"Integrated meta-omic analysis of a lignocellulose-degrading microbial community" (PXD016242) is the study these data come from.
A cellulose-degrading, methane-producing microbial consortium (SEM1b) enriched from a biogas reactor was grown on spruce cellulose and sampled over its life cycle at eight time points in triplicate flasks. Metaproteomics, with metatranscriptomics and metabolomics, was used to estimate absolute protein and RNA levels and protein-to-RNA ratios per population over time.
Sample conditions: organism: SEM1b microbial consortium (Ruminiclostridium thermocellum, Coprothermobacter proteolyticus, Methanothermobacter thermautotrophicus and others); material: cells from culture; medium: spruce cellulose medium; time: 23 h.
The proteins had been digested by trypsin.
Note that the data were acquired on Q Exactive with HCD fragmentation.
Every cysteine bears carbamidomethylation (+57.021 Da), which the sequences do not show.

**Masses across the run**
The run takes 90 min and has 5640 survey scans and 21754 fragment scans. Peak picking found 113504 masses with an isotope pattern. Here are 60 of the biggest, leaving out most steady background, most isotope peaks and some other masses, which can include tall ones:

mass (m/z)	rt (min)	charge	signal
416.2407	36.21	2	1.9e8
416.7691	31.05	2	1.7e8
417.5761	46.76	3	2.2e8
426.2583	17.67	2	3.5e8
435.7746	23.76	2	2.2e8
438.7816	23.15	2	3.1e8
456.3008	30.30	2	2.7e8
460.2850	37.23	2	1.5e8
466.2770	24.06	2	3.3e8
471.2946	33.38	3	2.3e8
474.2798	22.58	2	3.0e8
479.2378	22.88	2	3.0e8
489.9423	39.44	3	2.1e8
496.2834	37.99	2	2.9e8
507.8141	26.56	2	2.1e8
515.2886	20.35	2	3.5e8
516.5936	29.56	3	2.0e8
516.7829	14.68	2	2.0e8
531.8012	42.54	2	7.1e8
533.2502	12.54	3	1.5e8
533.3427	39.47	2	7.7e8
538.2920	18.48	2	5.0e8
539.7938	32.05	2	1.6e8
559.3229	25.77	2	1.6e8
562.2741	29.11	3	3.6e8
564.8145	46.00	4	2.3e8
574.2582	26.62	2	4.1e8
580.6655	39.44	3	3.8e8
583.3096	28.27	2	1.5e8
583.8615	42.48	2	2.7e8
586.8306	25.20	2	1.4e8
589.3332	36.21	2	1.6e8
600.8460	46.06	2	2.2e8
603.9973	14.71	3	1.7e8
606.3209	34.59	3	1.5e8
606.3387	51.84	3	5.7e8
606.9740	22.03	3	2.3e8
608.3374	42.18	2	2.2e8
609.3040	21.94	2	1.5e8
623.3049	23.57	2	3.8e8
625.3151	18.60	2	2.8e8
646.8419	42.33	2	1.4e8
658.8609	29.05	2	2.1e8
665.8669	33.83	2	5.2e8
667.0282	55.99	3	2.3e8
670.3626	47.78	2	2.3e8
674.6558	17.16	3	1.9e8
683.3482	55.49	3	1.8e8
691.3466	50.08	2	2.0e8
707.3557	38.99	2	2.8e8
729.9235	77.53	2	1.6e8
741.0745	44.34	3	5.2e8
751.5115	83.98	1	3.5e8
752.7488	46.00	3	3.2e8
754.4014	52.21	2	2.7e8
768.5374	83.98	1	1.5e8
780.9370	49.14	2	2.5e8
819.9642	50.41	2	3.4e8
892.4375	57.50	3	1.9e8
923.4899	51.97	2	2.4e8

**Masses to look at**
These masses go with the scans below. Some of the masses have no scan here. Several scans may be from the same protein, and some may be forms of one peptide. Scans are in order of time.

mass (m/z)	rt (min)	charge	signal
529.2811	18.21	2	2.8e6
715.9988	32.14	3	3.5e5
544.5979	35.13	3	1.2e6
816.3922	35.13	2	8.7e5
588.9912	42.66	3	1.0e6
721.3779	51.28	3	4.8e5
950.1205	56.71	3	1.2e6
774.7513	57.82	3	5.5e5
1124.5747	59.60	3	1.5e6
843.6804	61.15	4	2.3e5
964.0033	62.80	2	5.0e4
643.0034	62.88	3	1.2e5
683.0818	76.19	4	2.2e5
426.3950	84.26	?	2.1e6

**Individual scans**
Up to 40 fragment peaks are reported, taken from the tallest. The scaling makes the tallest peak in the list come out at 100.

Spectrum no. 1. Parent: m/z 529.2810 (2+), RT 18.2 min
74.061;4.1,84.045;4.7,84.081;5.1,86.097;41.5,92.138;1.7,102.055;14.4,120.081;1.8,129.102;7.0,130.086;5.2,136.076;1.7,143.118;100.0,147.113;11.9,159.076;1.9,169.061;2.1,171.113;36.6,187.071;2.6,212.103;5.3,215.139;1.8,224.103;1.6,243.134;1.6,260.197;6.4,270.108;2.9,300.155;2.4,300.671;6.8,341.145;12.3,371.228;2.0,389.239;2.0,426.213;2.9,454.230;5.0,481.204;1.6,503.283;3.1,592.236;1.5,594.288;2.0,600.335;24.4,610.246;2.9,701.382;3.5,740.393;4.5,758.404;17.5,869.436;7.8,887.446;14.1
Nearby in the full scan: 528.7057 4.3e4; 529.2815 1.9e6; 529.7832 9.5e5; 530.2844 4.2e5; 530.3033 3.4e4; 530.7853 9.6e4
What each peak is: 147.113 [y1+ +K], 260.197 [y2+ +I], 389.239 [y3+ +E], 503.283 [y4+ +N], 600.335 [y5+ +P], 300.671 [y5++], 701.382 [y6+ +T], 758.404 [y7+ +G], 887.446 [y8+ +E], 171.113 [b2+ +GL], 300.155 [b3+ +E], 129.102 [y1-H2O+], 130.086 [y1-NH3+], 371.228 [y3-H2O+], 740.393 [y7-H2O+], 869.436 [y8-H2O+], 143.118 [a2+], 159.076 [internal GT], 169.061 [internal EG-H2O], 187.071 [internal EG], 212.103 [internal PN], 215.139 [internal LE-CO], 243.134 [internal LE], 341.145 [internal PNE], 454.230 [internal PNEI], 74.061 [imm(T)], 84.045 [imm(E-H2O)], 84.081 [imm(K-NH3)], 86.097 [imm(L/I)], 102.055 [imm(E)]
What it could be:
  GLEGTPNEIK	99%

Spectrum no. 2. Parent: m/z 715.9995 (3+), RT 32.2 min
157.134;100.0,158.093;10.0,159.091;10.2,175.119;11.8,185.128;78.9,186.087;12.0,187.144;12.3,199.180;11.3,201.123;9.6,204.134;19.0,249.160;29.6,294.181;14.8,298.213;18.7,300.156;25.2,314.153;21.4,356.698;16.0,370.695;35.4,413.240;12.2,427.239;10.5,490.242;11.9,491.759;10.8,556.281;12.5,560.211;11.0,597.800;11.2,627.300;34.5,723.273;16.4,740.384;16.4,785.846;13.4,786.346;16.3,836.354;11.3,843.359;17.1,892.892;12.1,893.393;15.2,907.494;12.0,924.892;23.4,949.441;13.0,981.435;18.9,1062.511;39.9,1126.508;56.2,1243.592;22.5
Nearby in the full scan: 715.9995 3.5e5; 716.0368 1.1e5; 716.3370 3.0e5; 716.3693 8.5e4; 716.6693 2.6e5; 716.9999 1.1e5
What each peak is: 294.181 [y2+ +FK], 1126.508 [y10+], 785.846 [y14++], 843.359 [y15++ +D], 924.892 [y16++ +Y], 981.435 [y17++ +L], 185.128 [b2+ +AI], 298.213 [b3+ +L], 1062.511 [y10-CH4SO+], 892.892 [y16-CH4SO++], 157.134 [a2+], 786.346 [y14++ 13C], 893.393 [y16-CH4SO++ 13C]
What it could be:
  AILYDGSFH(ox)PVDSSEM(ox)AFK	35%
  none of these	65%

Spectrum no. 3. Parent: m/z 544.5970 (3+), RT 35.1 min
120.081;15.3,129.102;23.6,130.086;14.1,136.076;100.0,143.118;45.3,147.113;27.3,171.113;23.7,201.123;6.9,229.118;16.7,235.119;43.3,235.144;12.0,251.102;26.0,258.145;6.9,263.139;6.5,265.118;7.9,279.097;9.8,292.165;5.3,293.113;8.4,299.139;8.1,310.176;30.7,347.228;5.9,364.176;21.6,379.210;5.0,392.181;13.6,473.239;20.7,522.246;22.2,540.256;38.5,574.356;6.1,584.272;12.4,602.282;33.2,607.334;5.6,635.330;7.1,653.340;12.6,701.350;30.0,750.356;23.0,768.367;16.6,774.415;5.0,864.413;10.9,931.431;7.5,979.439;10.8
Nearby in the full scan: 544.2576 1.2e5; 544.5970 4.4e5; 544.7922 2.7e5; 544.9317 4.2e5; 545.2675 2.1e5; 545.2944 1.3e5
What each peak is: 147.113 [y1+ +K], 310.176 [y2+ +Y], 473.239 [y3+ +Y], 701.350 [y5+ +IN(deam)], 864.413 [y6+ +Y], 979.439 [y7+ +D], 235.119 [b2+ +HP], 540.256 [b5+ +FTG], 653.340 [b6+ +I], 768.367 [b7+ +D], 931.431 [b8+ +Y], 129.102 [y1-H2O+], 130.086 [y1-NH3+], 292.165 [y2-H2O+], 364.176 [b3-H2O+], 522.246 [b5-H2O+], 635.330 [b6-H2O+], 750.356 [b7-H2O+], 143.118 [internal GI-CO], 171.113 [internal GI], 201.123 [internal ID-CO], 229.118 [internal ID], 251.102 [internal DY-CO], 279.097 [internal DY], 392.181 [internal IDY], 120.081 [imm(F)], 136.076 [imm(Y)]
What it could be:
  HPFTGIDYIN(deam)YYK	98%

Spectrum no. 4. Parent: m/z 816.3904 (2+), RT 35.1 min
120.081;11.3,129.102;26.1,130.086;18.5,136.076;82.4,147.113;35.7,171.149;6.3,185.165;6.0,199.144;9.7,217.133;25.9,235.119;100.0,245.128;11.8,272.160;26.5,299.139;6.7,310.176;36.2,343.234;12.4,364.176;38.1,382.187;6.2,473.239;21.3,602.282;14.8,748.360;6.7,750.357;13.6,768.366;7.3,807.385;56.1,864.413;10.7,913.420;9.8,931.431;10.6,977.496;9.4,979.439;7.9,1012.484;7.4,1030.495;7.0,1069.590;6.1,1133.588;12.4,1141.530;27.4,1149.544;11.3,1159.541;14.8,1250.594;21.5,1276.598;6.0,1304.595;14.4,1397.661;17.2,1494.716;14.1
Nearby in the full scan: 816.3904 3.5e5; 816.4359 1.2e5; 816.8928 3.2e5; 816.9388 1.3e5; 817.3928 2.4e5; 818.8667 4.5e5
The same neutral mass as scan 3, at another charge and at about the same time. The peaks in common include scan 3's b2+, b7+, b8+, y1+, y2+, y3+, y6+ and y7+.
What each peak is: 147.113 [y1+ +K], 310.176 [y2+ +Y], 473.239 [y3+ +Y], 864.413 [y6+ +YIN(deam)], 979.439 [y7+ +D], 1149.544 [y9+ +GI], 1250.594 [y10+ +T], 1397.661 [y11+ +F], 1494.716 [y12+ +P], 235.119 [b2+ +HP], 382.187 [b3+ +F], 768.366 [b7+], 931.431 [b8+ +Y], 1159.541 [b10+ +IN(deam)], 129.102 [y1-H2O+], 130.086 [y1-NH3+], 364.176 [b3-H2O+], 750.357 [b7-H2O+], 913.420 [b8-H2O+], 1141.530 [b10-H2O+], 1304.595 [b11-H2O+], 807.385 [precursor-H2O++], 217.133 [internal PF-CO], 245.128 [internal PF], 272.160 [internal TGI], 120.081 [imm(F)], 136.076 [imm(Y)]
What it could be:
  HPFTGIDYIN(deam)YYK	99%

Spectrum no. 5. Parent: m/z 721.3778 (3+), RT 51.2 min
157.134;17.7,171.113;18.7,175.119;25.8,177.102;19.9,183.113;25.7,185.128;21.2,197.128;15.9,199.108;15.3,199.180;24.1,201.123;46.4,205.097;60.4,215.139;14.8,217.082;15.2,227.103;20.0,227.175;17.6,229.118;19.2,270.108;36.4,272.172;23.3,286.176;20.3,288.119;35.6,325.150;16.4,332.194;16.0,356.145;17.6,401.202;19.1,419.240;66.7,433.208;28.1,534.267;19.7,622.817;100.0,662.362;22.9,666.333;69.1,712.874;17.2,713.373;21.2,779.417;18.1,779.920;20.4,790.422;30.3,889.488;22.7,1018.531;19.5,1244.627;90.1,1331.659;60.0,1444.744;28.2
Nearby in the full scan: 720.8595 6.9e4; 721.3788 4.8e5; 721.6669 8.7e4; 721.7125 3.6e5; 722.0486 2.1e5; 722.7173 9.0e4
What each peak is: 175.119 [y1+ +R], 272.172 [y2+ +P], 419.240 [y3+ +F], 534.267 [y4+ +D], 662.362 [y5+ +K], 790.422 [y6+ +Q], 889.488 [y7+ +V], 1018.531 [y8+ +E], 1244.627 [y10+ +PE], 622.817 [y10++], 1331.659 [y11+ +S], 666.333 [y11++], 1444.744 [y12+ +L], 779.417 [y13++ +I], 205.097 [b2+ +FG], 433.208 [b4+ +LD], 177.102 [a2+], 157.134 [internal AI-CO], 171.113 [internal GL], 183.113 [internal LS-H2O], 185.128 [internal AI], 199.108 [internal PE-CO], 199.180 [internal IL-CO], 201.123 [internal LS], 217.082 [internal DT], 227.103 [internal PE], 227.175 [internal IL], 229.118 [internal LD], 270.108 [internal DTA-H2O], 286.176 [internal TAI], 288.119 [internal DTA], 356.145 [internal PEE], 401.202 [internal LDTA], 779.920 [y13++ 13C]
What it could be:
  FGLDTAILSPEEVQKDFPR	99%

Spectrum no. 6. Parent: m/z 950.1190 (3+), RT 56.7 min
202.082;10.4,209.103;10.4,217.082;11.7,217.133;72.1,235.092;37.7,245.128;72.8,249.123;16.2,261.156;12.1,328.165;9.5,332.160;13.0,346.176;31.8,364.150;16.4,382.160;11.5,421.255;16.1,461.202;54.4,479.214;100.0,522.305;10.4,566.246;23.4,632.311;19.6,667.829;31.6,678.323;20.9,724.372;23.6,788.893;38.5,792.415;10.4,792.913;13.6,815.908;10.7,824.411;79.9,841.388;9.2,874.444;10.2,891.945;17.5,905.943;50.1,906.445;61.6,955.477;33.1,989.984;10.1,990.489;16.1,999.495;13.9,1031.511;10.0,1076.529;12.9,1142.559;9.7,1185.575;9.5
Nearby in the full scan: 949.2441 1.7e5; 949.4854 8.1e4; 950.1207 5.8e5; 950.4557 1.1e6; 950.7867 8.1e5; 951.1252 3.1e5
What each peak is: 235.092 [y2+ +TD], 382.160 [y3+ +F], 479.214 [y4+ +P], 566.246 [y5+ +S], 421.255 [b4+], 522.305 [b5+ +T], 841.388 [b8+ +GM(ox)D], 632.311 [b12++], 667.829 [b13++ +A], 724.372 [b14++ +I], 788.893 [b15++ +E], 824.411 [b16++ +A], 905.943 [b17++ +Y], 955.477 [b18++ +V], 1185.575 [b23++], 217.082 [y2-H2O+], 364.150 [y3-H2O+], 461.202 [y4-H2O+], 989.984 [b19-H2O++], 202.082 [internal NS], 209.103 [internal AH], 217.133 [internal PF-CO], 245.128 [internal PF], 249.123 [internal FT], 328.165 [internal PFT-H2O], 332.160 [internal SPF], 346.176 [internal PFT], 906.445 [b17++ 13C], 990.489 [b19-H2O++ 13C]
What it could be:
  LVAHTGM(ox)DALTHAIEAYVSTANSPFTD	99%

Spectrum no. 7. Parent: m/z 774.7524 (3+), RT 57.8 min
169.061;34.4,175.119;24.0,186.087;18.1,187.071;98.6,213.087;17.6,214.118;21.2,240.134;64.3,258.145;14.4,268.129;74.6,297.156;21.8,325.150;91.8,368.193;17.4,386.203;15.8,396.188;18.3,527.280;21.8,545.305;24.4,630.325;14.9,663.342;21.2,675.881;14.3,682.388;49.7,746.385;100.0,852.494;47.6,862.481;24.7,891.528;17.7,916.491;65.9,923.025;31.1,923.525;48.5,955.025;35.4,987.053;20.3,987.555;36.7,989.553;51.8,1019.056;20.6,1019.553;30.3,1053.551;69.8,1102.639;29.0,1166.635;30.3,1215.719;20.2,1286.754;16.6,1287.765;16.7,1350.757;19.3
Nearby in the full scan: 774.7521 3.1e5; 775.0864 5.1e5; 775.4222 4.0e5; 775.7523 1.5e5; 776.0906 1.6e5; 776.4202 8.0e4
What each peak is: 175.119 [y1+ +R], 746.385 [y6+], 916.491 [y8+ +GI], 1053.551 [y9+ +H], 527.280 [y9++], 1166.635 [y10+ +L], 1350.757 [y12+ +AL], 675.881 [y12++], 862.481 [y15++ +M(ox)LL], 955.025 [y18++ +GGA], 1019.056 [y20++ +GA], 187.071 [b2+ +EG], 682.388 [y6-CH4SO+], 852.494 [y8-CH4SO+], 989.553 [y9-CH4SO+], 1102.639 [y10-CH4SO+], 1215.719 [y11-CH4SO+], 1286.754 [y12-CH4SO+], 923.025 [y18-CH4SO++], 987.053 [y20-CH4SO++], 169.061 [b2-H2O+], 268.129 [b3-H2O+], 325.150 [b4-H2O+], 396.188 [b5-H2O+], 258.145 [a3+], 186.087 [internal GAG], 214.118 [internal GVG], 923.525 [y18-CH4SO++ 13C], 987.555 [y20-CH4SO++ 13C], 1019.553 [y20++ 13C], 1287.765 [y12-CH4SO+ 13C]
What it could be:
  EGVGAGGAM(ox)LLALLHGIPVEM(ox)VR	90%

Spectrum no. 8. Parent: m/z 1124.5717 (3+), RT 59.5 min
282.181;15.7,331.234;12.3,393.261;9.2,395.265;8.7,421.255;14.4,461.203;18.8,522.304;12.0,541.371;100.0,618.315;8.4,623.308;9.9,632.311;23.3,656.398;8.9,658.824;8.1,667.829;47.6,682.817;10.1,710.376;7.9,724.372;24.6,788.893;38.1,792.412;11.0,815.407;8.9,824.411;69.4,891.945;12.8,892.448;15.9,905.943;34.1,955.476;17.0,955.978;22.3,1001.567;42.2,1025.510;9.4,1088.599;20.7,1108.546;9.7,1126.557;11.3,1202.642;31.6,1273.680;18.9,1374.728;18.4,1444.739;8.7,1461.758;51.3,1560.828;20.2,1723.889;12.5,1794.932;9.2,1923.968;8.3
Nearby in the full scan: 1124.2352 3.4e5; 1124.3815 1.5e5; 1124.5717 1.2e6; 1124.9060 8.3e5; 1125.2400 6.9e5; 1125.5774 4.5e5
What each peak is: 331.234 [y3+ +AIK], 541.371 [y5+ +PL], 656.398 [y6+ +D], 1001.567 [y9+ +PFT], 1088.599 [y10+ +S], 1202.642 [y11+ +N], 1273.680 [y12+ +A], 1374.728 [y13+ +T], 1461.758 [y14+ +S], 1560.828 [y15+ +V], 1723.889 [y16+ +Y], 1794.932 [y17+ +A], 1923.968 [y18+ +E], 421.255 [b4+], 522.304 [b5+ +T], 1025.510 [b10+], 1126.557 [b11+ +T], 632.311 [b12++ +H], 667.829 [b13++ +A], 724.372 [b14++ +I], 788.893 [b15++ +E], 824.411 [b16++ +A], 905.943 [b17++ +Y], 955.476 [b18++ +V], 1444.739 [y14-NH3+], 1108.546 [b11-H2O+], 623.308 [b12-H2O++], 658.824 [b13-H2O++], 815.407 [b16-H2O++], 393.261 [a4+], 282.181 [internal PLA], 395.265 [internal PLAI], 461.203 [internal PFTD], 955.978 [b18++ 13C]
What it could be:
  LVAHTGM(ox)DALTHAIEAYVSTANSPFTDPLAIK at M+1	99%

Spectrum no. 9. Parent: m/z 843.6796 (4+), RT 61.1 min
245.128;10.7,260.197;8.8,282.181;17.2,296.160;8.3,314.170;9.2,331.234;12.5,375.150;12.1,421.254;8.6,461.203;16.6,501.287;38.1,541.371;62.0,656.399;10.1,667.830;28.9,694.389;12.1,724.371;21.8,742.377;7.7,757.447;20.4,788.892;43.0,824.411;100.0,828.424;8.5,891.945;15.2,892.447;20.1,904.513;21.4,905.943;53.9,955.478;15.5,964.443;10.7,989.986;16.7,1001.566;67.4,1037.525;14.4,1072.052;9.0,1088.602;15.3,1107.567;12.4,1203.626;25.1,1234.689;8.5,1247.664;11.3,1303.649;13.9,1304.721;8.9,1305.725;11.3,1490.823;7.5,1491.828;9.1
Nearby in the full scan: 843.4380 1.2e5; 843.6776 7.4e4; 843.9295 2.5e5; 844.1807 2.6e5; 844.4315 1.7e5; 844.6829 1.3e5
Against scan 6, the neutral mass is about 523.35 Da heavier. Shared peaks include that scan's b4+, b13++, b14++, b15++, b16++, b17++ and b18++.
What each peak is: 260.197 [y2+ +IK], 331.234 [y3+ +A], 541.371 [y5+ +PL], 656.399 [y6+ +D], 757.447 [y7+ +T], 904.513 [y8+ +F], 1001.566 [y9+ +P], 501.287 [y9++], 1088.602 [y10+ +S], 1203.626 [y11+ +N(deam)], 421.254 [b4+], 667.830 [b13++], 724.371 [b14++ +I], 788.892 [b15++ +E], 824.411 [b16++ +A], 905.943 [b17++ +Y], 955.478 [b18++ +V], 989.986 [b19-H2O++], 245.128 [internal PF], 282.181 [internal PLA], 296.160 [internal AIE-H2O], 314.170 [internal AIE], 375.150 [internal STAN(deam)], 461.203 [internal PFTD]
What it could be:
  LVAHTGM(ox)DALTHAIEAYVSTAN(deam)SPFTDPLAIK	95%

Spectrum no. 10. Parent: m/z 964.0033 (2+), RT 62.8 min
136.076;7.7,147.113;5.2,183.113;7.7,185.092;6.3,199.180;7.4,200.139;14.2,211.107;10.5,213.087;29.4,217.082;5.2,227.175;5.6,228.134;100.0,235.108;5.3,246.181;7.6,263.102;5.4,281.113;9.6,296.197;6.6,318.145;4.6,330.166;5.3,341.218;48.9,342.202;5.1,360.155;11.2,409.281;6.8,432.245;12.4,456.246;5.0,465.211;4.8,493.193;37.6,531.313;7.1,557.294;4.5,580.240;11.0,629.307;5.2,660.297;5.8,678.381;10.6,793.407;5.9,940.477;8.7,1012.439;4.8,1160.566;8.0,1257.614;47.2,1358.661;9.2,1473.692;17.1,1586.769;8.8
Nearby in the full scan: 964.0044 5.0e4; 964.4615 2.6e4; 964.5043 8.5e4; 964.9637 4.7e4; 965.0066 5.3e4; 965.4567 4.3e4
What each peak is: 147.113 [y1+ +K], 246.181 [y2+ +V], 432.245 [y4+ +GE], 531.313 [y5+ +V], 678.381 [y6+ +F], 793.407 [y7+ +D], 940.477 [y8+ +F], 1160.566 [y10+ +GY], 1257.614 [y11+ +P], 629.307 [y11++], 1358.661 [y12+ +T], 1473.692 [y13+ +D], 1586.769 [y14+ +I], 228.134 [b2+ +IN], 341.218 [b3+ +I], 211.107 [b2-NH3+], 200.139 [a2+], 199.180 [internal II-CO], 217.082 [internal DT], 227.175 [internal II], 235.108 [internal FD-CO], 263.102 [internal FD], 318.145 [internal PGY], 330.166 [internal IDT], 342.202 [internal IID], 456.246 [internal NIID], 465.211 [internal PGYF], 580.240 [internal PGYFD], 136.076 [imm(Y)]
What it could be:
  INIIDTPGYFDFVGEVK	99%

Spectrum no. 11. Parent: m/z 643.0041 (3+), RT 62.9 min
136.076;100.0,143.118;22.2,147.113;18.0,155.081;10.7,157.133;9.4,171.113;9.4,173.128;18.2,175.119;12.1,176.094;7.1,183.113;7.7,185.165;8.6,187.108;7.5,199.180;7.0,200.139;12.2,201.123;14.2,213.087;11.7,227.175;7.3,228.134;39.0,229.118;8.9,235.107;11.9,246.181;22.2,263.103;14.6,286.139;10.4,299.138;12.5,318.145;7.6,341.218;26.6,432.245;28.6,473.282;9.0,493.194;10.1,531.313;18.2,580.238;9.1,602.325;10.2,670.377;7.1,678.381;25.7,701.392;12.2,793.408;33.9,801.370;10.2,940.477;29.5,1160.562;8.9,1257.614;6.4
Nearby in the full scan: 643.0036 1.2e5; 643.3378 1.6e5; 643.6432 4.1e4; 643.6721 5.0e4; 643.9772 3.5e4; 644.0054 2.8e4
Same neutral mass as scan 10, at another charge and at about the same time. Shared peaks include scan 10's y2+, y4+, y5+, y6+, y7+, y8+, y10+ and y11+.
What each peak is: 147.113 [y1+ +K], 246.181 [y2+ +V], 432.245 [y4+ +GE], 531.313 [y5+ +V], 678.381 [y6+ +F], 793.408 [y7+ +D], 940.477 [y8+ +F], 1160.562 [y10+ +GY], 1257.614 [y11+ +P], 228.134 [b2+ +IN], 341.218 [b3+ +I], 670.377 [b6+ +IDT], 200.139 [a2+], 155.081 [internal PG], 199.180 [internal II-CO], 201.123 [internal ID-CO], 227.175 [internal II], 229.118 [internal ID], 235.107 [internal FD-CO], 263.103 [internal FD], 286.139 [internal VGE], 318.145 [internal PGY], 580.238 [internal PGYFD], 136.076 [imm(Y)]
What it could be:
  INIIDTPGYFDFVGEVK	99%

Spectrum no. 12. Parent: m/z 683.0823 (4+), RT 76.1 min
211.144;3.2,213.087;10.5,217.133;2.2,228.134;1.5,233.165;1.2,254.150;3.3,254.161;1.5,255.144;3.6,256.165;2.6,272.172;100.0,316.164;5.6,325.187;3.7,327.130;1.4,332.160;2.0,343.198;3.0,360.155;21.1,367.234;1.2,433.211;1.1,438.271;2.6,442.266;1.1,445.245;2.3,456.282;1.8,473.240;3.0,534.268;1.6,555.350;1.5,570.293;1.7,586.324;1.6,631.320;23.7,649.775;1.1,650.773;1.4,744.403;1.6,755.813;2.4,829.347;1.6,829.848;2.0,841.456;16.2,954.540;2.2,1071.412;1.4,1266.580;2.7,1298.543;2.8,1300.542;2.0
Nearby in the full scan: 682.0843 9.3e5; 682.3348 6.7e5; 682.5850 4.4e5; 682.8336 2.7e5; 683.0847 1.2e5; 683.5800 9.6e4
What each peak is: none
What it could be: none found

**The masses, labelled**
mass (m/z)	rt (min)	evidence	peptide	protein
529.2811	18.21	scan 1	GLEGTPNEIK	F420-0:Gamma-glutamyl ligase (A0A1H3ATD7)
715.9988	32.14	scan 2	AILYDGSFH(ox)PVDSSEM(ox)AFK (only a guess)	fusA, if the peptide is right
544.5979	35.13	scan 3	HPFTGIDYIN(deam)YYK	F420-0:Gamma-glutamyl ligase (A0A1H3ATD7)
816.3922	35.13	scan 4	HPFTGIDYIN(deam)YYK	F420-0:Gamma-glutamyl ligase (A0A1H3ATD7)
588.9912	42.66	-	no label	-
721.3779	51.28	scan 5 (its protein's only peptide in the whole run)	FGLDTAILSPEEVQKDFPR	Proline dehydrogenase, beta subunit (B5Y9R7) (rests on one peptide)
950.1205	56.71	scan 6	LVAHTGM(ox)DALTHAIEAYVSTANSPFTD	Alcohol dehydrogenase, class IV (A0A1H3C944)
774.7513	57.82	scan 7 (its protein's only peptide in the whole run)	EGVGAGGAM(ox)LLALLHGIPVEM(ox)VR	MTH_1426 (rests on one peptide)
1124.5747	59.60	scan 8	LVAHTGM(ox)DALTHAIEAYVSTANSPFTDPLAIK at M+1	Alcohol dehydrogenase, class IV (A0A1H3C944)
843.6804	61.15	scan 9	LVAHTGM(ox)DALTHAIEAYVSTAN(deam)SPFTDPLAIK	Alcohol dehydrogenase, class IV (A0A1H3C944)
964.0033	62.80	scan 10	INIIDTPGYFDFVGEVK	fusA
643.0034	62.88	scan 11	INIIDTPGYFDFVGEVK	fusA
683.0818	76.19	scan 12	no label	-
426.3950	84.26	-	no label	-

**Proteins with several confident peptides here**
- Scans 1, 3 and 4: 2 peptides of F420-0:Gamma-glutamyl ligase (SAMN05660923_02131, A0A1H3ATD7, Tepidimicrobium xylanilyticum). These scans cover residues 154-166 and 308-317 of its 396 residues.
- Scans 6, 8 and 9: 2 peptides of Alcohol dehydrogenase, class IV (SAMN05660923_02423, A0A1H3C944, Tepidimicrobium xylanilyticum). These scans cover residues 184-215 of its 389 residues.